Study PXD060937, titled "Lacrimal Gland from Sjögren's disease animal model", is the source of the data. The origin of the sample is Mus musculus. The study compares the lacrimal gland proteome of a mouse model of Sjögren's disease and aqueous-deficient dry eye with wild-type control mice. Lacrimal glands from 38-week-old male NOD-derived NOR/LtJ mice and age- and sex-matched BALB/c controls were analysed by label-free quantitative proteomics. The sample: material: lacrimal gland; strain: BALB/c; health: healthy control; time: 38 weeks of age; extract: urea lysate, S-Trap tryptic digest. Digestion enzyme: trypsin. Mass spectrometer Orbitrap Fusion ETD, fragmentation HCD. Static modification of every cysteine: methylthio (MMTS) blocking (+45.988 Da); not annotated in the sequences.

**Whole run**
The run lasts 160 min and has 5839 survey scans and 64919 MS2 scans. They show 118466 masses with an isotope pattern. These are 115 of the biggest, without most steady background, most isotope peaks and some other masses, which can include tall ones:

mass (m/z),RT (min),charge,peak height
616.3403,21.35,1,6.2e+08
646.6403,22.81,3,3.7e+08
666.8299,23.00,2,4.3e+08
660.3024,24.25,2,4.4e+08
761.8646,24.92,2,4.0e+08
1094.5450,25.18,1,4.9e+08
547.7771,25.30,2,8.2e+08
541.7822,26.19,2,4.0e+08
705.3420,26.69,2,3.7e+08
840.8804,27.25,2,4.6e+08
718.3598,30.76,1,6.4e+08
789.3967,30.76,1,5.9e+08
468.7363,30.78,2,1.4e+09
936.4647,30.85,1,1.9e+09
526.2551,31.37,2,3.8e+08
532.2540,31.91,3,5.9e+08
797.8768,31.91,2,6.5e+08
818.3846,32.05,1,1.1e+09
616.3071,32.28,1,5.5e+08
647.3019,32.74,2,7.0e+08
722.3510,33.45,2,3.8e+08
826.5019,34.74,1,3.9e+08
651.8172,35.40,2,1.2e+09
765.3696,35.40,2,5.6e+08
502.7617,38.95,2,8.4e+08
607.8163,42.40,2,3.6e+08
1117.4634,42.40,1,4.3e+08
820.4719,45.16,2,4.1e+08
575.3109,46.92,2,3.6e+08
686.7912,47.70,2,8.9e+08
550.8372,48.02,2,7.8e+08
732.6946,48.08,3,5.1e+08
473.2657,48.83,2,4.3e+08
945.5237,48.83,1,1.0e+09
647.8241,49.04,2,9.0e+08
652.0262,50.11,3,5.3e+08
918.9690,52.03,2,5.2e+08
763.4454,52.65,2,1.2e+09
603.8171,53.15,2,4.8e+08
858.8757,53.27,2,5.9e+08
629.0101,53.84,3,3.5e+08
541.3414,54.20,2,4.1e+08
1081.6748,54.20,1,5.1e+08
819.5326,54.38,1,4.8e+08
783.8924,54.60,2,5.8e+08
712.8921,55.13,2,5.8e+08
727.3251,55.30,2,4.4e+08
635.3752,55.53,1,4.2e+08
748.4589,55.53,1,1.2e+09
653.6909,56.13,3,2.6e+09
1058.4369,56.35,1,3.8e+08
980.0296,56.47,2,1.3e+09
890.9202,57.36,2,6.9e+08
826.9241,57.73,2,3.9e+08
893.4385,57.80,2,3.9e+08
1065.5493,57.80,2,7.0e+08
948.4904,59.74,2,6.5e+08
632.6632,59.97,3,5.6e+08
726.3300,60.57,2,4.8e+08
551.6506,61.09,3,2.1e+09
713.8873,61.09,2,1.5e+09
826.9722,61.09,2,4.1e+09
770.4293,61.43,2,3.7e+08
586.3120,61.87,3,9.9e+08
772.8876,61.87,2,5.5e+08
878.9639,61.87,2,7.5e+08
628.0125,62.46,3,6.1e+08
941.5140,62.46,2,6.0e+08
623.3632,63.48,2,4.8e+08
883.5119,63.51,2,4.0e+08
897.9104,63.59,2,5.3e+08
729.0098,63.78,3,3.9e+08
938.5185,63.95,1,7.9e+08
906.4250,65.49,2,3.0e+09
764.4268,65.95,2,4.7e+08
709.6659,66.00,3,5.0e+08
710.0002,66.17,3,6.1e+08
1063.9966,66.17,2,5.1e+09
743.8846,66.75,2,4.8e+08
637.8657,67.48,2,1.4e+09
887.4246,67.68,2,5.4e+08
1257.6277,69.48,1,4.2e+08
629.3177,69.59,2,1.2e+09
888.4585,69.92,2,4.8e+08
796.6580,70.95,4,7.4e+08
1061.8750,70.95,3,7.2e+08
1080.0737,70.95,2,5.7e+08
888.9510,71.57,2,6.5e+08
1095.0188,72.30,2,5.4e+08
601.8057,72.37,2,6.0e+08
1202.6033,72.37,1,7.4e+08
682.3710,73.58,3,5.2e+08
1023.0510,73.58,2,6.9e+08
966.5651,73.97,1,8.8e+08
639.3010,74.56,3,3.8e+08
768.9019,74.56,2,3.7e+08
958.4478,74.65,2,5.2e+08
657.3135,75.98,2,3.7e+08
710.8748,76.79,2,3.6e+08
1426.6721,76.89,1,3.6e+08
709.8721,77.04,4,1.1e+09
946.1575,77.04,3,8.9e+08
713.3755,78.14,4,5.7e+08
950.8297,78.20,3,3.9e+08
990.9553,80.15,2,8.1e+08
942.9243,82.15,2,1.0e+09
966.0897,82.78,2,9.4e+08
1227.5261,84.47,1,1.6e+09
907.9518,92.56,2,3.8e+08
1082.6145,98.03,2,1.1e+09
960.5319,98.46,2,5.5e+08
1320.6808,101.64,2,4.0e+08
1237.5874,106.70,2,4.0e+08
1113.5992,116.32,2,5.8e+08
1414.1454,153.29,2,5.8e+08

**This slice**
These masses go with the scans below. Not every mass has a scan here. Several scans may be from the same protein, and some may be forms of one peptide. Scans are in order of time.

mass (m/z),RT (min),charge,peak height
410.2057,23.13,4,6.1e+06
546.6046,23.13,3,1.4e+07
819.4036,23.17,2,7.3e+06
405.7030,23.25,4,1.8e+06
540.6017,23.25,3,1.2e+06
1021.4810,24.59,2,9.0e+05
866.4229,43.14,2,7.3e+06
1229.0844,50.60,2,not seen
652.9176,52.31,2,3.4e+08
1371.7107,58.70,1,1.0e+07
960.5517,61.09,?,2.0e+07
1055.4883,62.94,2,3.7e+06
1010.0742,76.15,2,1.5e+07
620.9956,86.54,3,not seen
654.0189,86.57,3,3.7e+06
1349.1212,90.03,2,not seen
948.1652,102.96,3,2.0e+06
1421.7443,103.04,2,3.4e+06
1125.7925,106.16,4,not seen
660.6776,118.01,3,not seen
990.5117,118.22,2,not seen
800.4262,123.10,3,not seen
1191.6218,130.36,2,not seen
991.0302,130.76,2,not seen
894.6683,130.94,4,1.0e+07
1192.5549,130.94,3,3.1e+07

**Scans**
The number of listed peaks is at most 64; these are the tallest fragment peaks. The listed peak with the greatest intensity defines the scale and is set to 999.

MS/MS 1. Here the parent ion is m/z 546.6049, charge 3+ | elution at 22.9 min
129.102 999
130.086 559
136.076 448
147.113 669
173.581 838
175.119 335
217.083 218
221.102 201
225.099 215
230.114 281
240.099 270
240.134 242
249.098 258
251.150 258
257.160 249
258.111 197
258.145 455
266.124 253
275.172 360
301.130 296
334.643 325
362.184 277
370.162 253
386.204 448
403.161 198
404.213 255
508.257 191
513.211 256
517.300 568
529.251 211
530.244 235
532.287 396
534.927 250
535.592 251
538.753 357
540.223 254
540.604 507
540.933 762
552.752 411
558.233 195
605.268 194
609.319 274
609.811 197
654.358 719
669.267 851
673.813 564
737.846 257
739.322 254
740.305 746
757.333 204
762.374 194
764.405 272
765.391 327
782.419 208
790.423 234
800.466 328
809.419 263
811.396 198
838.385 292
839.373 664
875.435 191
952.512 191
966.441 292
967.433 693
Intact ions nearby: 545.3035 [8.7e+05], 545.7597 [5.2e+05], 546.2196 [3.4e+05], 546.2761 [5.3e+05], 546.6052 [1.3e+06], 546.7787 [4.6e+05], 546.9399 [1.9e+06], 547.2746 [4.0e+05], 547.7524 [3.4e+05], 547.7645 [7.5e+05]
Proposed peptide: QEYHQAVQHLEQK
Match confidence: 0.99
Not ruled out: none found
Fragment annotation:
m/z 129.102: y1-H2O
m/z 669.267: b5-NH3
m/z 540.933: precursor-NH3+++
m/z 740.305: b6-NH3
m/z 654.358: y5
m/z 967.433: b8-NH3
m/z 147.113: y1
m/z 839.373: b7-NH3
m/z 517.300: y4
m/z 673.813: b11-NH3++
m/z 130.086: y1-NH3
m/z 540.604: precursor-H2O+++
m/z 258.145: y2-NH3
m/z 386.204: y3-H2O
m/z 136.076: Imm-Y
m/z 552.752: b9-NH3++
m/z 532.287: y9-NH3++
m/z 275.172: y2
m/z 765.391: y6-NH3
m/z 334.643: b5-H2O++
m/z 301.130: internal YH
m/z 966.441: b8-H2O
m/z 838.385: b7-H2O
m/z 230.114: a2
m/z 609.319: y10++
m/z 764.405: y6-H2O
m/z 240.099: b2-H2O
m/z 251.150: internal HL
m/z 737.846: b12-NH3++
m/z 404.213: y3
m/z 540.223: b4-H2O
m/z 739.322: b6-H2O
m/z 266.124: internal HQ
m/z 370.162: b6-H2O++
m/z 257.160: y2-H2O
m/z 782.419: y6
m/z 757.333: b6
m/z 403.161: b3-H2O
m/z 258.111: b2
m/z 558.233: b4
m/z 952.512: y8

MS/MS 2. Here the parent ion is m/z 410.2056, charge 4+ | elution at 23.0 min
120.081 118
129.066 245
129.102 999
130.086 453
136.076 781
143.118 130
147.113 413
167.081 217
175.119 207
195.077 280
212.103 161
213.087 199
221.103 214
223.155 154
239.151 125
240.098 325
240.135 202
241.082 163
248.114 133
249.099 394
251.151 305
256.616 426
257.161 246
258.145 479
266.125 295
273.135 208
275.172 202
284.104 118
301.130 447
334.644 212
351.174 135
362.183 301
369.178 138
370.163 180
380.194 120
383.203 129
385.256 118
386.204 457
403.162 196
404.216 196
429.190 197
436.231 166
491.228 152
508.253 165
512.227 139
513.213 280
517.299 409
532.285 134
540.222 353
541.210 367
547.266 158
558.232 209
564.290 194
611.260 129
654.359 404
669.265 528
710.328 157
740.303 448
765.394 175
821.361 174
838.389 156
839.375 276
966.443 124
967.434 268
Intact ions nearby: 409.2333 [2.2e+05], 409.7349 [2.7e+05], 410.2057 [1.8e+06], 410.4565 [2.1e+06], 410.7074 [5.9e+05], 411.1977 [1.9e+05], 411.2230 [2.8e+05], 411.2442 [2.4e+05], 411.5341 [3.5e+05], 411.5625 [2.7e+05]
The same neutral mass as scan 1, at another charge and at about the same time. Recurring here: scan 1's b4, y1, y2, y3, y4 and y5.
Proposed peptide: QEYHQAVQHLEQK
Match confidence: 0.99
Not ruled out: none found
Fragment annotation:
m/z 129.102: y1-H2O
m/z 136.076: Imm-Y
m/z 669.265: b5-NH3
m/z 258.145: y2-NH3
m/z 386.204: y3-H2O
m/z 130.086: y1-NH3
m/z 740.303: b6-NH3
m/z 301.130: internal YH
m/z 147.113: y1
m/z 517.299: y4
m/z 654.359: y5
m/z 541.210: b4-NH3
m/z 540.222: b4-H2O
m/z 240.098: b2-H2O
m/z 251.151: internal HL
m/z 362.183: internal HLE-H2O
m/z 266.125: internal HQ
m/z 839.375: b7-NH3
m/z 967.434: b8-NH3
m/z 257.161: y2-H2O
m/z 334.644: b5-H2O++
m/z 558.232: b4
m/z 273.135: internal YH-CO
m/z 275.172: y2
m/z 429.190: internal YHQ
m/z 404.216: y3
m/z 403.162: b3-H2O
m/z 370.163: b6-H2O++
m/z 765.394: y6-NH3
m/z 436.231: internal HQAV
m/z 508.253: internal QHLE
m/z 241.082: b2-NH3
m/z 838.389: b7-H2O
m/z 223.155: internal HL-CO
m/z 532.285: y9-NH3++
m/z 383.203: y6-NH3++
m/z 966.443: b8-H2O
m/z 380.194: internal HLE

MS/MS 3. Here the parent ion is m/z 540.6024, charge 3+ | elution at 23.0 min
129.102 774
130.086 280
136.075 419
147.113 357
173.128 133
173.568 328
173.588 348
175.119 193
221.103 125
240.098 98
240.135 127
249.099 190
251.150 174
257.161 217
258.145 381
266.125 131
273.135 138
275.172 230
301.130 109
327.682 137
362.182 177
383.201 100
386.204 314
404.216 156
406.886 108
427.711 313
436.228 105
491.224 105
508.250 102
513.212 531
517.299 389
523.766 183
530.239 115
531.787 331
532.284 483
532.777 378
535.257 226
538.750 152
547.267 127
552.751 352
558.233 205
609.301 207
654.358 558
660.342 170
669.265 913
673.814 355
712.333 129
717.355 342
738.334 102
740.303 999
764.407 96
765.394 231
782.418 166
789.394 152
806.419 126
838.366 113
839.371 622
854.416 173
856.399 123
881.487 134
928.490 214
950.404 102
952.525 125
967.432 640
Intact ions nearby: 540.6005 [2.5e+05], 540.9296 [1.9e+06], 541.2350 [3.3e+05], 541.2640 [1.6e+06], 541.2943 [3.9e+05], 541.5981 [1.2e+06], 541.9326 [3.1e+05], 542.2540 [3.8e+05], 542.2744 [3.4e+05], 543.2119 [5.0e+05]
Proposed peptide: QE[Dehydrated]YHQAVQHLEQK
Match confidence: 0.45
Not ruled out: none found
Fragment annotation:
m/z 129.102: y1-H2O
m/z 654.358: y5
m/z 532.284: y9-NH3++
m/z 136.075: Imm-Y
m/z 517.299: y4
m/z 258.145: y2-NH3
m/z 147.113: y1
m/z 531.787: y9-H2O++
m/z 386.204: y3-H2O
m/z 130.086: y1-NH3
m/z 765.394: y6-NH3
m/z 275.172: y2
m/z 257.161: y2-H2O
m/z 782.418: y6
m/z 404.216: y3
m/z 327.682: y5++
m/z 881.487: y7
m/z 952.525: y8
m/z 436.228: internal HQAV
m/z 508.250: internal QHLE
m/z 383.201: y6-NH3++
m/z 240.098: b2
m/z 764.407: y6-H2O

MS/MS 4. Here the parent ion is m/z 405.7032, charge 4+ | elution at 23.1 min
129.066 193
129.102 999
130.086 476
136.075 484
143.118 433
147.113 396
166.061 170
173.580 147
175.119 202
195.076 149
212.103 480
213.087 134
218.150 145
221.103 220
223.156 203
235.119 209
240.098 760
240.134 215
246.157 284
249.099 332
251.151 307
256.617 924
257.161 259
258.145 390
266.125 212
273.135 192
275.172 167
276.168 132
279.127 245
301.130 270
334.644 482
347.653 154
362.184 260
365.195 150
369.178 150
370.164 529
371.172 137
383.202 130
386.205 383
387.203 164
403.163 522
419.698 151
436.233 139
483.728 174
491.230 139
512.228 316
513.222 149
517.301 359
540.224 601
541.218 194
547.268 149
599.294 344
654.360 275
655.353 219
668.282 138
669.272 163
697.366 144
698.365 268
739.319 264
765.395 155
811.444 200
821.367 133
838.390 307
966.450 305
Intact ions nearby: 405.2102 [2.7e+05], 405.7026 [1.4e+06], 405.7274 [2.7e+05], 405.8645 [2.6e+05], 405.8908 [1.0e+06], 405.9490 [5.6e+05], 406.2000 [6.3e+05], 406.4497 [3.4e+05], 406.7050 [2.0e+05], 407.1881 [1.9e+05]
Against scan 1, this peptide measures about 18.01 Da lighter. Recurring here: scan 1's y1, y2, y4 and y5. Moved by the same mass: that scan's b2 to 240.098, b4 to 540.224, b6 to 739.319.
Proposed peptide: QE[Dehydrated]YHQAVQHLEQK
Match confidence: 0.75
Not ruled out: none found
Fragment annotation:
m/z 129.102: y1-H2O
m/z 240.098: b2
m/z 540.224: b4
m/z 370.164: b6++
m/z 403.163: b3
m/z 136.075: Imm-Y
m/z 334.644: b5++
m/z 212.103: a2
m/z 130.086: y1-NH3
m/z 147.113: y1
m/z 258.145: y2-NH3
m/z 386.205: y3-H2O
m/z 517.301: y4
m/z 512.228: a4
m/z 251.151: internal HL
m/z 838.390: b7
m/z 966.450: b8
m/z 654.360: y5
m/z 301.130: internal YH
m/z 739.319: b6
m/z 257.161: y2-H2O
m/z 266.125: internal HQ
m/z 223.156: internal HL-CO
m/z 273.135: internal YH-CO
m/z 483.728: b8++
m/z 275.172: y2
m/z 765.395: y6-NH3
m/z 419.698: b7++
m/z 365.195: internal VQH
m/z 436.233: internal HQAV
m/z 668.282: b5
m/z 821.367: b7-NH3
m/z 383.202: y6-NH3++

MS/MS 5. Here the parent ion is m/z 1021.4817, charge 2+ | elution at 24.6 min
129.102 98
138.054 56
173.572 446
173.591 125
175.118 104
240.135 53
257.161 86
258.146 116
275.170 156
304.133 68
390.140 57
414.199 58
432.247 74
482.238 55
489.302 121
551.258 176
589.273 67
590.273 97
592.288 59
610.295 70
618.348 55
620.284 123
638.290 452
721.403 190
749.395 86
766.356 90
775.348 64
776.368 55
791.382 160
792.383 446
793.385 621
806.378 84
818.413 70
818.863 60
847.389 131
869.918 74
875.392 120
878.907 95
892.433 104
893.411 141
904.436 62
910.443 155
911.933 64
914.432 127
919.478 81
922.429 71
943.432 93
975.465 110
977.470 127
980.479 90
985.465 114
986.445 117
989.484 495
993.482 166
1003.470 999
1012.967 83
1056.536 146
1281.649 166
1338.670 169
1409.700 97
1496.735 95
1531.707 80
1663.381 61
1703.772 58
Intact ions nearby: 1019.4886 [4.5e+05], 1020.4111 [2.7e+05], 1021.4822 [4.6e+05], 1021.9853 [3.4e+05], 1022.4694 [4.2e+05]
Proposed peptide: GVM[Oxidation]GGQSAGPQHTEAETIQK
Match confidence: 0.99
Not ruled out: none found
Fragment annotation:
m/z 989.484: precursor-CH4SO++
m/z 1338.670: y12
m/z 1281.649: y11
m/z 275.170: y2
m/z 1056.536: y9
m/z 489.302: y4
m/z 875.392: b18-H2O++
m/z 986.445: b11
m/z 258.146: y2-NH3
m/z 129.102: a2
m/z 1409.700: y13
m/z 1496.735: y14
m/z 943.432: y18++
m/z 257.161: y2-H2O
m/z 1012.967: precursor-NH3++
m/z 919.478: y8
m/z 869.918: y17++
m/z 818.413: y7
m/z 304.133: b3
m/z 818.863: b17-H2O++
m/z 482.238: b6-CH4SO
m/z 618.348: y5
m/z 240.135: b3-CH4SO

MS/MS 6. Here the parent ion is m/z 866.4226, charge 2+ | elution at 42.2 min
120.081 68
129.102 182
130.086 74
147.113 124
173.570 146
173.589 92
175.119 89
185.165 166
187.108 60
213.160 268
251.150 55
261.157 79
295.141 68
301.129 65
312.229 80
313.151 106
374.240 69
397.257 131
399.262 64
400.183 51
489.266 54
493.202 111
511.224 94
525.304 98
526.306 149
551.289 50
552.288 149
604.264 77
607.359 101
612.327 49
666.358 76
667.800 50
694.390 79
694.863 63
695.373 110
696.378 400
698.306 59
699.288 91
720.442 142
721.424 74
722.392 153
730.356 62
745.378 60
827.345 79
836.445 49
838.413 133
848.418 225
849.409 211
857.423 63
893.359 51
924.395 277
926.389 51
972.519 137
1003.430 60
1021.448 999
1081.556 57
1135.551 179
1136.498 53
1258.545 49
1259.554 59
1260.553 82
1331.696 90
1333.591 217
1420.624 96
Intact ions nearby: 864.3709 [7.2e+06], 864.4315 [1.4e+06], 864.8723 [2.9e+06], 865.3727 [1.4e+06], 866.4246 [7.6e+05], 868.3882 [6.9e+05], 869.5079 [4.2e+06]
Proposed peptide: VLVSPTNPPGATSSCQK
Match confidence: 0.99
Not ruled out: none found
Fragment annotation:
m/z 1021.448: y10
m/z 924.395: y9
m/z 213.160: b2
m/z 1333.591: y13
m/z 129.102: y1-H2O
m/z 185.165: a2
m/z 147.113: y1
m/z 313.151: internal PTN
m/z 1420.624: y14
m/z 511.224: y10++
m/z 699.288: y6
m/z 312.229: b3
m/z 827.345: y8
m/z 130.086: y1-NH3
m/z 295.141: internal PTN-H2O
m/z 399.262: b4
m/z 857.423: precursor-H2O++
m/z 1003.430: y10-H2O
m/z 400.183: internal SPTN

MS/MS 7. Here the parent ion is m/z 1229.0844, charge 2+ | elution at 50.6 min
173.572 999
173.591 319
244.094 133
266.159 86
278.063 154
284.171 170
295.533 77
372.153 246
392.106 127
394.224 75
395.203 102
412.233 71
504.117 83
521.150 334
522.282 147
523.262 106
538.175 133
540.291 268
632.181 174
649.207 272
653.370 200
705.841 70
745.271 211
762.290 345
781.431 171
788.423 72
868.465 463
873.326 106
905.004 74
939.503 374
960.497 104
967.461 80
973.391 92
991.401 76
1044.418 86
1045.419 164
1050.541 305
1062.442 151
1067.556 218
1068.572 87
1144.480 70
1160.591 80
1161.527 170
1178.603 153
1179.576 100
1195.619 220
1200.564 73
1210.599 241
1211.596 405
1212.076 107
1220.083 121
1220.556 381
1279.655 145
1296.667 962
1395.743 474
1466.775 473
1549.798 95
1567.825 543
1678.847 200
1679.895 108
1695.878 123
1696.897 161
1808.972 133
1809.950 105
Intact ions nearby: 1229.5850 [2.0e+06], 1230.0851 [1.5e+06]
Proposed peptide: CQNEQLQTAVTQQASQIQQHK
Match confidence: 0.99
Not ruled out: none found
Fragment annotation:
m/z 1296.667: y11
m/z 1567.825: y14
m/z 1395.743: y12
m/z 1466.775: y13
m/z 868.465: y7
m/z 1220.556: precursor-NH3++
m/z 939.503: y8
m/z 762.290: b6
m/z 521.150: b4
m/z 1050.541: y9-NH3
m/z 649.207: b5
m/z 540.291: y4
m/z 372.153: internal QNE
m/z 1195.619: y10
m/z 1067.556: y9
m/z 745.271: b6-NH3
m/z 1678.847: y15-NH3
m/z 653.370: y5
m/z 632.181: b5-NH3
m/z 781.431: y6
m/z 284.171: y2
m/z 1045.419: b9-NH3
m/z 278.063: b2
m/z 1178.603: y10-NH3
m/z 1062.442: b9
m/z 522.282: y4-H2O
m/z 1279.655: y11-NH3
m/z 1808.972: y16
m/z 244.094: internal NE
m/z 392.106: b3
m/z 1695.878: y15
m/z 1220.083: precursor-H2O++
m/z 873.326: b7-NH3
m/z 523.262: y4-NH3
m/z 960.497: y17-NH3++
m/z 395.203: y3-NH3
m/z 1549.798: y14-H2O
m/z 973.391: b8-H2O
m/z 266.159: y2-H2O
m/z 1044.418: b9-H2O
m/z 504.117: b4-NH3
m/z 991.401: b8
m/z 412.233: y3
m/z 1144.480: b10-NH3

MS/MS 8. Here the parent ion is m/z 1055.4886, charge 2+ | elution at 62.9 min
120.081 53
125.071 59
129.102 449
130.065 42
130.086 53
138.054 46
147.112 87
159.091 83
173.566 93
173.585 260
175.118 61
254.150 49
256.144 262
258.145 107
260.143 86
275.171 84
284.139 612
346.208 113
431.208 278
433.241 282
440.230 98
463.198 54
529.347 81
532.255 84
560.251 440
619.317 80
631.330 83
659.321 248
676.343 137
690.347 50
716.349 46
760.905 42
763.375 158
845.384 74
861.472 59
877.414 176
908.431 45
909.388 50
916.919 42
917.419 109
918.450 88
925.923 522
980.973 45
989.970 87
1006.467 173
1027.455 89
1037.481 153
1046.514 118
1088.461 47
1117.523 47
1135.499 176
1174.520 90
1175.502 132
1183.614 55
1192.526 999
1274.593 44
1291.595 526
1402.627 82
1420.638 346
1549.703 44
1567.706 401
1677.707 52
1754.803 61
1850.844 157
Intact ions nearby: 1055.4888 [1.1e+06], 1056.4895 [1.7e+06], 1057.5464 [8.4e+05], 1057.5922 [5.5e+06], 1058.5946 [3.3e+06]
Proposed peptide: MKPWFEVGEENSGWSAQK
Match confidence: 0.99
Not ruled out: none found
Fragment annotation:
m/z 1192.526: y11
m/z 284.139: internal PW
m/z 1291.595: y12
m/z 925.923: y16++
m/z 129.102: y1-H2O
m/z 560.251: internal PWFE
m/z 1567.706: y14
m/z 1420.638: y13
m/z 433.241: y4
m/z 431.208: internal PWF
m/z 256.144: internal PW-CO
m/z 659.321: y6-NH3
m/z 877.414: y8
m/z 1135.499: y10
m/z 1006.467: y9
m/z 763.375: y7
m/z 1850.844: y16
m/z 676.343: y6
m/z 1175.502: y11-NH3
m/z 346.208: y3
m/z 917.419: y16-NH3++
m/z 258.145: y2-NH3
m/z 1174.520: y11-H2O
m/z 918.450: b7
m/z 147.112: y1
m/z 989.970: y17++
m/z 260.143: b2
m/z 275.171: y2
m/z 159.091: Imm-W
m/z 1402.627: y13-H2O
m/z 619.317: y5
m/z 463.198: internal WFE
m/z 120.081: Imm-F
m/z 130.086: y1-NH3
m/z 690.347: b5
m/z 980.973: y17-H2O++
m/z 1549.703: y14-H2O
m/z 916.919: y16-H2O++

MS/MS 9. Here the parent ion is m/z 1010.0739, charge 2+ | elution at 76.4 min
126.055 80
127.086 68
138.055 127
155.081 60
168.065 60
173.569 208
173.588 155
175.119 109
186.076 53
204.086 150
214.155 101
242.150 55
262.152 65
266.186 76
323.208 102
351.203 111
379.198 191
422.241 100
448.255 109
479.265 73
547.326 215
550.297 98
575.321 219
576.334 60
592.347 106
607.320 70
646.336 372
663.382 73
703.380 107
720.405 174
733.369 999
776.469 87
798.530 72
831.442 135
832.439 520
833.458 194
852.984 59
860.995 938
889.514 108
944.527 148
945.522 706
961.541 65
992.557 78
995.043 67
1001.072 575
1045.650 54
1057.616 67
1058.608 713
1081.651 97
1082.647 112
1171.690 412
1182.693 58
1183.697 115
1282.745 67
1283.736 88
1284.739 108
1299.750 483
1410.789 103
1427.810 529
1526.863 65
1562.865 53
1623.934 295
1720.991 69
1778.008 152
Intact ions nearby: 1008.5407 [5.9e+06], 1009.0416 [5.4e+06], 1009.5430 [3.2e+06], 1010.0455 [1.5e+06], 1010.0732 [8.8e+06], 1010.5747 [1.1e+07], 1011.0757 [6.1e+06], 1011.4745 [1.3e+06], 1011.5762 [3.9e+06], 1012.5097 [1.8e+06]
Proposed peptide: QLGPPVQQIILVSPMGVSR
Match confidence: 0.99
Not ruled out: none found
Fragment annotation:
m/z 733.369: y7
m/z 860.995: y16++
m/z 1058.608: y10
m/z 945.522: y9
m/z 1001.072: precursor-H2O++
m/z 1427.810: y13
m/z 832.439: y8
m/z 1299.750: y12
m/z 1171.690: y11
m/z 646.336: y6
m/z 1623.934: y15
m/z 575.321: b6-NH3
m/z 379.198: b4-NH3
m/z 720.405: b7
m/z 1778.008: y17
m/z 944.527: b9-NH3
m/z 831.442: b8-NH3
m/z 351.203: internal GPPV
m/z 175.119: y1
m/z 889.514: y17++
m/z 703.380: b7-NH3
m/z 592.347: b6
m/z 1410.789: y13-NH3
m/z 214.155: a2
m/z 422.241: internal PPVQ
m/z 550.297: internal PPVQQ
m/z 663.382: internal PPVQQI
m/z 1720.991: y16
m/z 127.086: internal GP-CO
m/z 1057.616: b10-NH3
m/z 262.152: y2
m/z 155.081: internal GP
m/z 242.150: b2

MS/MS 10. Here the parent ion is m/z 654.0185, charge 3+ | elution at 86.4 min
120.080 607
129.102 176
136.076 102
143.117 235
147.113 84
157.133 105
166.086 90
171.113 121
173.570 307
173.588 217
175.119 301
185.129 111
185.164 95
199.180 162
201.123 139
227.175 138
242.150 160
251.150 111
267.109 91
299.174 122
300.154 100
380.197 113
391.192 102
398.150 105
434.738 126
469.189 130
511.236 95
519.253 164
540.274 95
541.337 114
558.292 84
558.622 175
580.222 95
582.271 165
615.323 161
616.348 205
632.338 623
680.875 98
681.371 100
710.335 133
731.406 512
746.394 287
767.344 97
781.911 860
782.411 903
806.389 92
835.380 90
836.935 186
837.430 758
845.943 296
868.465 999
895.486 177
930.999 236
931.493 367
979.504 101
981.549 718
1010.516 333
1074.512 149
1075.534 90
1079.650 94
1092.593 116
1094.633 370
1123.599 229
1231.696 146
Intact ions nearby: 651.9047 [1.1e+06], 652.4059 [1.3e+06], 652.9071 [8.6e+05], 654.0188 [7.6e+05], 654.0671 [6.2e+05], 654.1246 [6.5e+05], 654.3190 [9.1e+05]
Proposed peptide: VGIQAMEHLIHVLQTDR
Match confidence: 0.99
Not ruled out: none found
Fragment annotation:
m/z 868.465: y7
m/z 782.411: y13++ isotope
m/z 781.911: y13++
m/z 837.430: y14-NH3++
m/z 981.549: y8
m/z 632.338: y5
m/z 731.406: y6
m/z 1094.633: y9
m/z 931.493: y16++ isotope
m/z 175.119: y1
m/z 845.943: y14++
m/z 746.394: y12++
m/z 930.999: y16++
m/z 143.117: internal GI-CO
m/z 616.348: y10++
m/z 836.935: y14-H2O++
m/z 129.102: a2
m/z 519.253: y4
m/z 199.180: internal LI-CO
m/z 615.323: b11++
m/z 242.150: internal IQ
m/z 1231.696: y10
m/z 227.175: internal LI
m/z 469.189: internal AMEH
m/z 434.738: y7++
m/z 299.174: internal GIQ
m/z 171.113: internal GI
m/z 1092.593: b10
m/z 380.197: internal EHL
m/z 251.150: internal HL
m/z 398.150: internal MEH
m/z 391.192: y3
m/z 979.504: b9
m/z 681.371: y11++ isotope
m/z 680.875: y11++
m/z 511.236: internal MEHL
m/z 267.109: internal EH

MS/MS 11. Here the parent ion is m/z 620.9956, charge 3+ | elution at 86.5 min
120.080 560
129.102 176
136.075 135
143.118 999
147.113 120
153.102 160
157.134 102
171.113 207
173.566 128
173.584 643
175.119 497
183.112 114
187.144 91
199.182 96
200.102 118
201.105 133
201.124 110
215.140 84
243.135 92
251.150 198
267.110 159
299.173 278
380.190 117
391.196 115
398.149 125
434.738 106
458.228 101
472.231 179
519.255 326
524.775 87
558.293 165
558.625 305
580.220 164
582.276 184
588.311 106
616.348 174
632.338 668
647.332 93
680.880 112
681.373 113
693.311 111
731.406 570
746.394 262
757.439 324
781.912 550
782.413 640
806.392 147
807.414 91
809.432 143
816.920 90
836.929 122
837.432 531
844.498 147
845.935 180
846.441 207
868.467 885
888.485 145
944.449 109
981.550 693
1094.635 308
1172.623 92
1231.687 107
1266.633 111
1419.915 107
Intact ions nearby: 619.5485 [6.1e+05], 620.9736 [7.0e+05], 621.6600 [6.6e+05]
Against scan 10, this peptide measures about 99.07 Da lighter. Shared peaks include scan 10's y8, y9, y10, y10++, y11++, y12++, y13++ and y14++.
Proposed peptide: GIQAMEHLIHVLQTDR
Match confidence: 0.99
Not ruled out: none found
Fragment annotation:
m/z 143.118: a2
m/z 868.467: y7
m/z 981.550: y8
m/z 632.338: y5
m/z 782.413: y13++ isotope
m/z 731.406: y6
m/z 781.912: y13++
m/z 837.432: y14-NH3++
m/z 175.119: y1
m/z 519.255: y4
m/z 1094.635: y9
m/z 299.173: b3
m/z 746.394: y12++
m/z 171.113: b2
m/z 846.441: y14++ isotope
m/z 251.150: internal HL
m/z 845.935: y14++
m/z 616.348: y10++
m/z 153.102: b2-H2O
m/z 267.110: internal EH
m/z 398.149: internal MEH
m/z 836.929: y14-H2O++
m/z 200.102: internal QA
m/z 391.196: y3
m/z 680.880: y11++
m/z 1231.687: y10
m/z 434.738: y7++
m/z 458.228: internal LQTD

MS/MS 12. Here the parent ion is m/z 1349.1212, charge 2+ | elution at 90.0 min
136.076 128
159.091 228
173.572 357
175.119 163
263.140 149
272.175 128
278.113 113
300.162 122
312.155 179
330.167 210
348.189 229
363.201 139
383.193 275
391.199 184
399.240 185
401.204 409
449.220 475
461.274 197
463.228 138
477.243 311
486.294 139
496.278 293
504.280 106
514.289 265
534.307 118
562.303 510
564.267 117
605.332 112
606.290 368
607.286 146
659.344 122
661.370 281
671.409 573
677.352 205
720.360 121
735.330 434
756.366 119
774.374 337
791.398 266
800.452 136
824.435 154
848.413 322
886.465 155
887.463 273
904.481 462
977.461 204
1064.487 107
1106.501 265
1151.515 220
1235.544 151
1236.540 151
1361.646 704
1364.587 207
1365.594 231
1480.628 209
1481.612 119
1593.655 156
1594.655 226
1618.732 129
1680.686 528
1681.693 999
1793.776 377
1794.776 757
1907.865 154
Proposed peptide: ALDTLYNIISNDEEEELEENSTR
Match confidence: 0.99
Not ruled out: none found
Fragment annotation:
m/z 1681.693: y14 isotope
m/z 1794.776: y15 isotope
m/z 1680.686: y14
m/z 904.481: b8
m/z 735.330: y6
m/z 401.204: b4
m/z 1793.776: y15
m/z 606.290: y5
m/z 774.374: b7-NH3
m/z 848.413: y7
m/z 477.243: y4
m/z 496.278: b5-H2O
m/z 383.193: b4-H2O
m/z 791.398: b7
m/z 514.289: b5
m/z 1106.501: y9
m/z 1365.594: y11 isotope
m/z 1594.655: y13 isotope
m/z 330.167: internal LDT
m/z 1364.587: y11
m/z 677.352: b6
m/z 977.461: y8
m/z 391.199: internal LYN
m/z 312.155: internal LDT-H2O
m/z 175.119: y1
m/z 1593.655: y13
m/z 886.465: b8-H2O
m/z 1235.544: y10
m/z 1236.540: y10 isotope
m/z 486.294: a5
m/z 363.201: y3
m/z 136.076: Imm-Y
m/z 659.344: b6-H2O
m/z 278.113: internal YN
m/z 504.280: internal LYNI

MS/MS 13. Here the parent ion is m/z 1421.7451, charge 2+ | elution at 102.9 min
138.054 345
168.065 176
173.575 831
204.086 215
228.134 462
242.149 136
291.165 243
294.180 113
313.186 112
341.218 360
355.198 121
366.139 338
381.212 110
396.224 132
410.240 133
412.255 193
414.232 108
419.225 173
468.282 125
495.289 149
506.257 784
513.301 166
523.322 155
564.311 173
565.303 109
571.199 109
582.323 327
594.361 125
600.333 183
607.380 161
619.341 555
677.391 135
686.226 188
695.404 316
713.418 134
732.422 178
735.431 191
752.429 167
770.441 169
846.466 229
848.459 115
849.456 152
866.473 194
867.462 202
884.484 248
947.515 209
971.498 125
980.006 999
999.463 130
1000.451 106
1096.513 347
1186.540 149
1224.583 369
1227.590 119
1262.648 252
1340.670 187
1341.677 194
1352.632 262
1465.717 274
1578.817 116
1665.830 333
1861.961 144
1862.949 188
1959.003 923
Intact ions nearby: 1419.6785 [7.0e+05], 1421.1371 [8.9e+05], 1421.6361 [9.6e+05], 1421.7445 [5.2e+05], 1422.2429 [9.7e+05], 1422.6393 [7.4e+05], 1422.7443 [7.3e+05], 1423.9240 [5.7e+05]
Proposed peptide: VQLATSIGNPPVSLLQQCTNILSQGSK
Match confidence: 0.99
Not ruled out: none found
Fragment annotation:
m/z 980.006: y18++
m/z 1959.003: y18
m/z 506.257: y5
m/z 619.341: y6
m/z 228.134: b2
m/z 341.218: b3
m/z 1096.513: y10
m/z 1665.830: y15
m/z 582.323: b6-H2O
m/z 695.404: b7-H2O
m/z 1465.717: y13
m/z 1352.632: y12
m/z 884.484: b9
m/z 291.165: y3
m/z 846.466: y8
m/z 947.515: y9
m/z 867.462: b9-NH3
m/z 866.473: b9-H2O
m/z 412.255: b4
m/z 1862.949: y17 isotope
m/z 600.333: b6
m/z 732.422: y7
m/z 419.225: y4
m/z 770.441: b8
m/z 752.429: b8-H2O
m/z 513.301: b5
m/z 607.380: internal PPVSLL
m/z 495.289: b5-H2O
m/z 1861.961: y17
m/z 242.149: internal QL
m/z 713.418: b7
m/z 971.498: y18-NH3++
m/z 294.180: internal PPV
m/z 313.186: internal QLA
m/z 381.212: internal PPVS
m/z 414.232: internal QLAT

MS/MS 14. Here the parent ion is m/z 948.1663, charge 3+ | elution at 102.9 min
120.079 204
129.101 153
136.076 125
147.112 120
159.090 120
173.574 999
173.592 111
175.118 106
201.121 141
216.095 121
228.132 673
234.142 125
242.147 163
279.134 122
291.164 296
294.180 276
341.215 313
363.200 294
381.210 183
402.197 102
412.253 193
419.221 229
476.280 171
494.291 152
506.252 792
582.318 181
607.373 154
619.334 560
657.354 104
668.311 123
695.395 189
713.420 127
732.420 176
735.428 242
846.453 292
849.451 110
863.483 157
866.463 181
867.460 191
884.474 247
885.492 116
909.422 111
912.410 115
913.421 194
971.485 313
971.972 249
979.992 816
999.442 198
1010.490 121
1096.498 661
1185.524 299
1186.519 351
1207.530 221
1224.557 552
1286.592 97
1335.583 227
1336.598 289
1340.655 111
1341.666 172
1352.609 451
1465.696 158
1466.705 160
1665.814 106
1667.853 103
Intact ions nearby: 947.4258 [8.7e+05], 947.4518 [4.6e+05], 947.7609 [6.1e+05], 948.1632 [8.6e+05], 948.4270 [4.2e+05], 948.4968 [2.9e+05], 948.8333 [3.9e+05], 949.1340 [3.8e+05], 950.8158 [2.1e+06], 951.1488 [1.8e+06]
The same neutral mass as scan 13, at another charge and at about the same time. Recurring here: scan 13's y6, y7, y8, y10, y12, y13, y15 and y18++.
Proposed peptide: VQLATSIGNPPVSLLQQCTNILSQGSK
Match confidence: 0.99
Not ruled out: none found
Fragment annotation:
m/z 979.992: y18++
m/z 506.252: y5
m/z 228.132: b2
m/z 1096.498: y10
m/z 619.334: y6
m/z 1224.557: y11
m/z 1352.609: y12
m/z 341.215: b3
m/z 971.485: y18-NH3++
m/z 291.164: y3
m/z 846.453: y8
m/z 1336.598: y12-NH3 isotope
m/z 294.180: internal PPV
m/z 884.474: b9
m/z 419.221: y4
m/z 1335.583: y12-NH3
m/z 1207.530: y11-NH3
m/z 412.253: b4
m/z 867.460: b9-NH3
m/z 695.395: b7-H2O
m/z 381.210: internal PPVS
m/z 866.463: b9-H2O
m/z 582.318: b6-H2O
m/z 732.420: y7
m/z 242.147: internal QL
m/z 1466.705: y13 isotope
m/z 1465.696: y13
m/z 607.373: internal PPVSLL
m/z 129.101: y1-H2O
m/z 494.291: internal PPVSL
m/z 201.121: internal SI
m/z 713.420: b7
m/z 234.142: y2
m/z 216.095: internal TN
m/z 147.112: y1
m/z 1665.814: y15
m/z 402.197: y4-NH3

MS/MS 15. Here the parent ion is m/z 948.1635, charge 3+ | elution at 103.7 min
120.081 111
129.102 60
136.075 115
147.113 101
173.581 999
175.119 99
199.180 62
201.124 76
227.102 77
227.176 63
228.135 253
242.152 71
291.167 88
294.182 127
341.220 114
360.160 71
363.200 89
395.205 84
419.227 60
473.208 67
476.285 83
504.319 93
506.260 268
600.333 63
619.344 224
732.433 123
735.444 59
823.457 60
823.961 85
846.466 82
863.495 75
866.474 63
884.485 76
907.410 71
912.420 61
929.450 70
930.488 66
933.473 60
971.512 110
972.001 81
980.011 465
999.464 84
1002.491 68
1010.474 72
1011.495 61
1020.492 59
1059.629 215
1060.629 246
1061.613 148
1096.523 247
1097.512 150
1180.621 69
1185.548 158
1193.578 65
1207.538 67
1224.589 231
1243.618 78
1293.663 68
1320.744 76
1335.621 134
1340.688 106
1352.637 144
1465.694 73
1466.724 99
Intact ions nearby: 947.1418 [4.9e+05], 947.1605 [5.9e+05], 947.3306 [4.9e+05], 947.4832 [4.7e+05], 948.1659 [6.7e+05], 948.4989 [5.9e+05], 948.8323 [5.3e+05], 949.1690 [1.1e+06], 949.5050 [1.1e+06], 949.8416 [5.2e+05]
The same neutral mass as scan 13, at another charge. Shared peaks include scan 13's y5, y6, y7, y8, y10, y12, y13 and y18++.
Proposed peptide: VQLATSIGNPPVSLLQQCTNILSQGSK
Match confidence: 0.99
Not ruled out: none found
Fragment annotation:
m/z 980.011: y18++
m/z 506.260: y5
m/z 228.135: b2
m/z 1096.523: y10
m/z 1224.589: y11
m/z 619.344: y6
m/z 1352.637: y12
m/z 1335.621: y12-NH3
m/z 294.182: internal PPV
m/z 732.433: y7
m/z 341.220: b3
m/z 147.113: y1
m/z 291.167: y3
m/z 846.466: y8
m/z 884.485: b9
m/z 1465.694: y13
m/z 1207.538: y11-NH3
m/z 930.488: y9-NH3
m/z 866.474: b9-H2O
m/z 600.333: b6
m/z 419.227: y4
m/z 129.102: y1-H2O

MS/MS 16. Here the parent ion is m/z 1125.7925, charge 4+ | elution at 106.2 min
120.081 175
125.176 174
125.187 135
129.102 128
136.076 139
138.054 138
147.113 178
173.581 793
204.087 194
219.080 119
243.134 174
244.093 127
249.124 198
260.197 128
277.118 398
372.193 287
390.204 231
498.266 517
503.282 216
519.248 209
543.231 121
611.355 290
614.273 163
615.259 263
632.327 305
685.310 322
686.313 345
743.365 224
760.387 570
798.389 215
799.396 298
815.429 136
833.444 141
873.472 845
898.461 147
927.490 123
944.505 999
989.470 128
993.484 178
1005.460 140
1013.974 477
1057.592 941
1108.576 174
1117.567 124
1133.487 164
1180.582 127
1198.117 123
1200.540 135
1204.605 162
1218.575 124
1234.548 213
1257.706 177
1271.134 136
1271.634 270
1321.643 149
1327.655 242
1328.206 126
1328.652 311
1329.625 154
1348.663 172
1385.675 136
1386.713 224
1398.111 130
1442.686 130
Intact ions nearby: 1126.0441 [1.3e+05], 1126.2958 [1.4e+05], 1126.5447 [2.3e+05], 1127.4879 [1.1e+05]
Proposed peptide: EFLEPDSWETLDQQQLFTEDELKEYESIIAIQENELK
Match confidence: 0.90
Not ruled out: none found
Fragment annotation:
m/z 944.505: y8
m/z 1057.592: y9
m/z 873.472: y7
m/z 760.387: y6
m/z 498.266: internal QQQL
m/z 277.118: b2
m/z 632.327: y5
m/z 372.193: b3-H2O
m/z 1271.634: y21++ isotope
m/z 390.204: b3
m/z 743.365: y6-NH3
m/z 503.282: y4
m/z 519.248: b4
m/z 249.124: a2
m/z 147.113: y1
m/z 1257.706: y11
m/z 120.081: Imm-F
m/z 243.134: internal LE
m/z 1133.487: b9
m/z 136.076: Imm-Y
m/z 1271.134: y21++
m/z 129.102: y1-H2O
m/z 260.197: y2
m/z 244.093: internal DQ
m/z 927.490: y8-NH3

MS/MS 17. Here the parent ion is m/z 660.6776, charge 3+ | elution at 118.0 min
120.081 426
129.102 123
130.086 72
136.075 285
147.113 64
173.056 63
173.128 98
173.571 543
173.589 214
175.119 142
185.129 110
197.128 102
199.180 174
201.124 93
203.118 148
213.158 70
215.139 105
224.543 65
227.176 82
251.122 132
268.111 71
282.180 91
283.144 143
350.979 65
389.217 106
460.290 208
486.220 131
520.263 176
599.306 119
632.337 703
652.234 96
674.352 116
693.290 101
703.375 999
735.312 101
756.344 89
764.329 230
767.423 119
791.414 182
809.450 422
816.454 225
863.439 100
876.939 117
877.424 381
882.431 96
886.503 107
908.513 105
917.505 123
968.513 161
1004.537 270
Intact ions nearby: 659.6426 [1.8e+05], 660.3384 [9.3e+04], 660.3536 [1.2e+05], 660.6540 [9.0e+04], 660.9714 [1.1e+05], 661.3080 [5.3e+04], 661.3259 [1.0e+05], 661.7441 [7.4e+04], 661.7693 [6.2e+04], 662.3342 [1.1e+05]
Proposed peptide: FMDDIAALVSTIAGDVVSR
Match confidence: 0.99
Not ruled out: none found
Fragment annotation:
m/z 703.375: y7
m/z 632.337: y6
m/z 120.081: Imm-F
m/z 1004.537: y10
m/z 764.329: b7
m/z 816.454: y8
m/z 460.290: y4
m/z 175.119: y1
m/z 251.122: a2
m/z 917.505: y9
m/z 185.129: internal IA
m/z 215.139: internal TI
m/z 197.128: internal TI-H2O
m/z 693.290: b6
m/z 213.158: internal LV
m/z 173.056: internal GD

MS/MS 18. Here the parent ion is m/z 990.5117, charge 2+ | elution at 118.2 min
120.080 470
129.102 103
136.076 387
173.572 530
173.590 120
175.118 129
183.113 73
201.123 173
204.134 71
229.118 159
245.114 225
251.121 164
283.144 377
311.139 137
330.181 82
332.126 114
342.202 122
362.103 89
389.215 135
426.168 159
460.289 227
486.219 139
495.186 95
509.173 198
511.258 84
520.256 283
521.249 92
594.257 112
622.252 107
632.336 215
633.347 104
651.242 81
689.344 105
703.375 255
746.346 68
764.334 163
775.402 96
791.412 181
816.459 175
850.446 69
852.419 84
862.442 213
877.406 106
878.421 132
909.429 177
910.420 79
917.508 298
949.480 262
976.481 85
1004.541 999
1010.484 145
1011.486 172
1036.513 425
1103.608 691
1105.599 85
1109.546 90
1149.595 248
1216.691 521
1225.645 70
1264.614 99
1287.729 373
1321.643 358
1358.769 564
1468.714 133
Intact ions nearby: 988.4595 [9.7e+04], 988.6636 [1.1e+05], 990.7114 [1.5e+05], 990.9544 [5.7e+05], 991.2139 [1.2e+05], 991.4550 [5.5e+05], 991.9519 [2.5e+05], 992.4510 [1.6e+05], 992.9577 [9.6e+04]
The same neutral mass as scan 17, at another charge and at about the same time. Recurring here: scan 17's b7, y1, y4, y6, y7, y8, y9 and y10.
Proposed peptide: FMDDIAALVSTIAGDVVSR
Match confidence: 0.99
Not ruled out: none found
Fragment annotation:
m/z 1004.541: y10
m/z 1103.608: y11
m/z 1358.769: y14
m/z 1216.691: y12
m/z 120.080: Imm-F
m/z 1287.729: y13
m/z 917.508: y9
m/z 703.375: y7
m/z 460.289: y4
m/z 632.336: y6
m/z 509.173: b4
m/z 816.459: y8
m/z 201.123: internal DI-CO
m/z 251.121: a2
m/z 764.334: b7
m/z 229.118: internal DI
m/z 175.118: y1
m/z 594.257: a5
m/z 622.252: b5
m/z 877.406: b8
m/z 362.103: internal MDD
m/z 976.481: b9
Likely interfering peptide: YFDSFGDLSSASAIMGNAK (2+), giving b2 311.139, y4 389.215, b3 426.168, y5 520.256, y8 791.412, y9 862.442, y10 949.480, y11 1036.513, y12 1149.595, y13 1264.614, y14 1321.643, y15 1468.714

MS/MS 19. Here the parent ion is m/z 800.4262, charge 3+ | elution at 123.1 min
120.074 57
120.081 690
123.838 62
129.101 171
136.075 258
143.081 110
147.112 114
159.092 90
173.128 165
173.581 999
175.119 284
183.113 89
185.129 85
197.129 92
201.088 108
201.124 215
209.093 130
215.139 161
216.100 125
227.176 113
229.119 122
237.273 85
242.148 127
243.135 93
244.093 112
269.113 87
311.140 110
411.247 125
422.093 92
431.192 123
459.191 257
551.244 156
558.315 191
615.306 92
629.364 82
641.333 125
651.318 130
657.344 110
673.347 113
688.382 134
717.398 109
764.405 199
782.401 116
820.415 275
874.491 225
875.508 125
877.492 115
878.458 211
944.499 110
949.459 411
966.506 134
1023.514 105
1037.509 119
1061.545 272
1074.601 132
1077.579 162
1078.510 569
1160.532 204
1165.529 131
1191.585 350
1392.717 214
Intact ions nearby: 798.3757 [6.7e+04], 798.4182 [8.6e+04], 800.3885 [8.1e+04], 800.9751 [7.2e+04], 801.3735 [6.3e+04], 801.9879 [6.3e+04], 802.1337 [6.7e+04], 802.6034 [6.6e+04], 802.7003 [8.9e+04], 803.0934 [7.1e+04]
Proposed peptide: QPENVTLLLSLLEEFDFHVR
Match confidence: 0.90
Not ruled out: none found
Fragment annotation:
m/z 120.081: Imm-F
m/z 1078.510: y8
m/z 949.459: y7
m/z 1191.585: y9
m/z 175.119: y1
m/z 820.415: y6
m/z 878.458: b8-NH3
m/z 764.405: b7-H2O
m/z 558.315: y4
m/z 1077.579: b10-H2O
m/z 551.244: b5-NH3
m/z 651.318: b6-H2O
m/z 209.093: b2-NH3
m/z 411.247: y3
m/z 782.401: b7
m/z 877.492: b8-H2O
m/z 673.347: y5

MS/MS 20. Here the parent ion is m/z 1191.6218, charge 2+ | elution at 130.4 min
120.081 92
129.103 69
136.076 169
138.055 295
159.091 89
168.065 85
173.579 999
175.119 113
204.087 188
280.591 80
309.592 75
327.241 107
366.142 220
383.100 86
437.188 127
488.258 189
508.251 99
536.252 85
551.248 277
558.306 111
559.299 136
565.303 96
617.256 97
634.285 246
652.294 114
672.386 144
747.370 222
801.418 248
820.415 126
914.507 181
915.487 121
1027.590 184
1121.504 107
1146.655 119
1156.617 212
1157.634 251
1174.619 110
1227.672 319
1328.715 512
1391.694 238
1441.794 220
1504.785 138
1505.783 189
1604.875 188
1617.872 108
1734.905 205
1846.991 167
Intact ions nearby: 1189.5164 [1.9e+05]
Proposed peptide: [Gln->pyro-Glu]-QPENVTLLLSLLEEFDFHVR
Match confidence: 0.90
Not ruled out: none found
Fragment annotation:
m/z 551.248: b5
m/z 634.285: b6-H2O
m/z 1391.694: y11
m/z 747.370: b7-H2O
m/z 1505.783: y12 isotope
m/z 1504.785: y12
m/z 820.415: y6
m/z 652.294: b6
m/z 175.119: y1
m/z 1617.872: y13
m/z 120.081: Imm-F

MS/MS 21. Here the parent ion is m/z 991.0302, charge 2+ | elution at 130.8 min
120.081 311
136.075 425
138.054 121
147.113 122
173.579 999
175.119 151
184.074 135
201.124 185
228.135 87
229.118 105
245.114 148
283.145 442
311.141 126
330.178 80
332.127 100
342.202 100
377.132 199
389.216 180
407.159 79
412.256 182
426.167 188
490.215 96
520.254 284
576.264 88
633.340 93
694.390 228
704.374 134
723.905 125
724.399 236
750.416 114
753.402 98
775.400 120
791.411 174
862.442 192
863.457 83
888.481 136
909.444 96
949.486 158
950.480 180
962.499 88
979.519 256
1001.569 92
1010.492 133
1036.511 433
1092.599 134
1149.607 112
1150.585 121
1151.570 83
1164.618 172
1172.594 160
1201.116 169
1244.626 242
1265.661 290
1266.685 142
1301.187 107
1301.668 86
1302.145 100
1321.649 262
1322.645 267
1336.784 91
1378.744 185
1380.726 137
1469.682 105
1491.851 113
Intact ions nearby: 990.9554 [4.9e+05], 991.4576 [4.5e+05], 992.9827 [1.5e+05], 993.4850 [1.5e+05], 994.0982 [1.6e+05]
Proposed peptide: NCLLLLTYLISELEAAR
Match confidence: 0.95
Not ruled out: none found
Fragment annotation:
m/z 136.075: Imm-Y
m/z 1265.661: y11
m/z 377.132: b3
m/z 1378.744: y12
m/z 1164.618: y10
m/z 175.119: y1
m/z 888.481: y8
m/z 775.400: y7
m/z 1491.851: y13
m/z 490.215: b4
m/z 633.340: y11++
m/z 1001.569: y9
m/z 962.499: b8-H2O
Likely interfering peptide: YFDSFGDLSSASAIMGNAK (2+), giving y1 147.113, b2 311.141, y4 389.216, b3 426.167, y5 520.254, y7 704.374, y8 791.411, y9 862.442, y10 949.486, y11 1036.511, y14 1321.649

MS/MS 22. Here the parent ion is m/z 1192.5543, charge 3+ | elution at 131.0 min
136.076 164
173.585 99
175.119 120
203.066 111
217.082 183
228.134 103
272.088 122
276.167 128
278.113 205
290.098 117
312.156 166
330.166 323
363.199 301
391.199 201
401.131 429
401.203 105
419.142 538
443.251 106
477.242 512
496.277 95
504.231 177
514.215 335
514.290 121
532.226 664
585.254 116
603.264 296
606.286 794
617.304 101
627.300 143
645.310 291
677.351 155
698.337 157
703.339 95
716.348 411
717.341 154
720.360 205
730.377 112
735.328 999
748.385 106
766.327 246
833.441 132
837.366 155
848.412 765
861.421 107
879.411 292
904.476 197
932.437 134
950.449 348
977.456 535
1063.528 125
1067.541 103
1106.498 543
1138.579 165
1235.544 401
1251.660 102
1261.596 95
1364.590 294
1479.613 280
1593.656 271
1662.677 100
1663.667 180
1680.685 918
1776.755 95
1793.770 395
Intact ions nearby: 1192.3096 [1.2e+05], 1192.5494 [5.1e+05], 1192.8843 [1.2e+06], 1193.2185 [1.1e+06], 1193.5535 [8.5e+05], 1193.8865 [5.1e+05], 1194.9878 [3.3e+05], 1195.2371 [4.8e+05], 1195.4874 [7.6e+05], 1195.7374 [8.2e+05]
Compared with scan 12, the neutral mass is about 878.41 Da heavier. Recurring here: that scan's y7, y8, y9, y10, y11, y13, y14 and y15.
Proposed peptide: SDSEIIAYALDTLYNIISNDEEEELEENSTR
Match confidence: 0.99
Not ruled out: none found
Fragment annotation:
m/z 735.328: y6
m/z 1680.685: y14
m/z 606.286: y5
m/z 848.412: y7
m/z 532.226: b5
m/z 1106.498: y9
m/z 419.142: b4
m/z 977.456: y8
m/z 477.242: y4
m/z 401.131: b4-H2O
m/z 716.348: b7
m/z 1235.544: y10
m/z 1793.770: y15
m/z 950.449: b9
m/z 514.215: b5-H2O
m/z 330.166: internal SEI
m/z 363.199: y3
m/z 1364.590: y11
m/z 879.411: b8
m/z 645.310: b6
m/z 1479.613: y12
m/z 1593.656: y13
m/z 278.113: internal YN
m/z 391.199: internal LYN
m/z 217.082: internal SE
m/z 1663.667: y14-NH3
m/z 504.231: a5
m/z 312.156: internal SEI-H2O
m/z 136.076: Imm-Y
m/z 698.337: b7-H2O
m/z 627.300: b6-H2O
m/z 932.437: b9-H2O
m/z 276.167: y2
m/z 1063.528: b10
m/z 272.088: b3-H2O
m/z 175.119: y1
m/z 290.098: b3
m/z 203.066: b2
m/z 443.251: internal SEII
m/z 401.203: internal ALDT
m/z 228.134: internal NI
m/z 1662.677: y14-H2O
m/z 1261.596: b12-H2O
m/z 1776.755: y15-NH3

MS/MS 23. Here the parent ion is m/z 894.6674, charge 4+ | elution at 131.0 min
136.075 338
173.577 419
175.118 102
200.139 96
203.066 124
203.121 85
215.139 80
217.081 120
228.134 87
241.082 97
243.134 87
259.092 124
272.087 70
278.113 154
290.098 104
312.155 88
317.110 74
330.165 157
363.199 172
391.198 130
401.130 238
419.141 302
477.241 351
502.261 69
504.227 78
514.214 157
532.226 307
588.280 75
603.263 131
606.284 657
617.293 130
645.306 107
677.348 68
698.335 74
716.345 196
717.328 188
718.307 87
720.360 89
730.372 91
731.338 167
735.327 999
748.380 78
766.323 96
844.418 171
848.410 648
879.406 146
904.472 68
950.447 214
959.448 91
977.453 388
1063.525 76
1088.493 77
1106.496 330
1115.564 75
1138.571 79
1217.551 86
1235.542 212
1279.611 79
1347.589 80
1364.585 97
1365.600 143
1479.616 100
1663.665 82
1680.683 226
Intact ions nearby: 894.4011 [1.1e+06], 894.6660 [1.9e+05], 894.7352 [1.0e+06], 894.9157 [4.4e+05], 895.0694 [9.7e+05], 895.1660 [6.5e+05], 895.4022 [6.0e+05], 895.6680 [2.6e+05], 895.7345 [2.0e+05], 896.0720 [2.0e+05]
Same neutral mass as scan 22, at another charge and at about the same time. The peaks in common include that scan's y6, y7, y8, y9, y10, y11, y12 and y14.
Proposed peptide: SDSEIIAYALDTLYNIISNDEEEELEENSTR
Match confidence: 0.99
Not ruled out: none found
Fragment annotation:
m/z 735.327: y6
m/z 606.284: y5
m/z 848.410: y7
m/z 977.453: y8
m/z 477.241: y4
m/z 136.075: Imm-Y
m/z 1106.496: y9
m/z 532.226: b5
m/z 419.141: b4
m/z 401.130: b4-H2O
m/z 1680.683: y14
m/z 950.447: b9
m/z 1235.542: y10
m/z 716.345: b7
m/z 363.199: y3
m/z 330.165: internal SEI
m/z 514.214: b5-H2O
m/z 278.113: internal YN
m/z 879.406: b8
m/z 1365.600: y11 isotope
m/z 391.198: internal LYN
m/z 259.092: internal EE
m/z 203.066: b2
m/z 217.081: internal SE
m/z 645.306: b6
m/z 290.098: b3
m/z 175.118: y1
m/z 1479.616: y12
m/z 1364.585: y11
m/z 241.082: internal EE-H2O
m/z 200.139: internal NI-CO
m/z 959.448: y8-H2O
m/z 312.155: internal SEI-H2O
m/z 228.134: internal NI
m/z 243.134: internal EI
m/z 718.307: y6-NH3
m/z 1663.665: y14-NH3
m/z 215.139: internal TL
m/z 1279.611: b12
m/z 504.227: a5
m/z 1088.493: y9-H2O
m/z 1063.525: b10
m/z 317.110: internal SND
m/z 698.335: b7-H2O
m/z 272.087: b3-H2O

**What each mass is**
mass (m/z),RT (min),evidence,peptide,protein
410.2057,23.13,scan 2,QEYHQAVQHLEQK,Nucb2
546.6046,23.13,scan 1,QEYHQAVQHLEQK,Nucb2
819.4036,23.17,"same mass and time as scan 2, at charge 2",QEYHQAVQHLEQK,Nucb2
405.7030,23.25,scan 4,QE[Dehydrated]YHQAVQHLEQK (uncertain),"Nucb2, if the peptide is right"
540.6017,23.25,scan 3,QE[Dehydrated]YHQAVQHLEQK (only a guess),"Nucb2, if the peptide is right"
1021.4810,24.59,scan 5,GVM[Oxidation]GGQSAGPQHTEAETIQK,Uso1
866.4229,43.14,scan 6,VLVSPTNPPGATSSCQK,Uso1
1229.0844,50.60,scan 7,CQNEQLQTAVTQQASQIQQHK,Uso1
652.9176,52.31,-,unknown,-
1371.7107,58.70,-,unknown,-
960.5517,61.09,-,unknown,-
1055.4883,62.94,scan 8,MKPWFEVGEENSGWSAQK,Uso1
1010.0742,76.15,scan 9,QLGPPVQQIILVSPMGVSR,Uso1
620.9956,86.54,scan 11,GIQAMEHLIHVLQTDR,Uso1
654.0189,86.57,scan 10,VGIQAMEHLIHVLQTDR,Uso1
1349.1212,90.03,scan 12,ALDTLYNIISNDEEEELEENSTR,Uso1
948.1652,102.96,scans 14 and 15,VQLATSIGNPPVSLLQQCTNILSQGSK,Uso1
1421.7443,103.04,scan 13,VQLATSIGNPPVSLLQQCTNILSQGSK,Uso1
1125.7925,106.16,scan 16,EFLEPDSWETLDQQQLFTEDELKEYESIIAIQENELK,Nucb2
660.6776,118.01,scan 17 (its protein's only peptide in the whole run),FMDDIAALVSTIAGDVVSR,Dock7 (rests on one peptide)
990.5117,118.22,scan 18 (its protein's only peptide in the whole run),FMDDIAALVSTIAGDVVSR,Dock7 (rests on one peptide)
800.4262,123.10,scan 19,QPENVTLLLSLLEEFDFHVR,Uso1
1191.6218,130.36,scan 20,[Gln->pyro-Glu]-QPENVTLLLSLLEEFDFHVR,Uso1
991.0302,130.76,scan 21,NCLLLLTYLISELEAAR,Fam98a
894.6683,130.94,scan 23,SDSEIIAYALDTLYNIISNDEEEELEENSTR,Uso1
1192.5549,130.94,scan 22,SDSEIIAYALDTLYNIISNDEEEELEENSTR,Uso1

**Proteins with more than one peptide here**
- Scans 1, 2 and 16: 2 peptides of Nucleobindin-2 (Nucb2, P81117). These scans cover residues 326-362 and 387-399 of its 420 residues. Scans 3 and 4 may belong here too.
- Scans 5, 6, 7, 8, 9, 10, 11, 12, 13, 14, 15, 19, 20, 22 and 23: 11 peptides of General vesicular transport factor p115 (Uso1, Q9Z1Z0). These scans cover residues 6-25, 57-104, 120-139, 152-170, 259-276, 289-305, 461-487 and 678-698 of its 959 residues.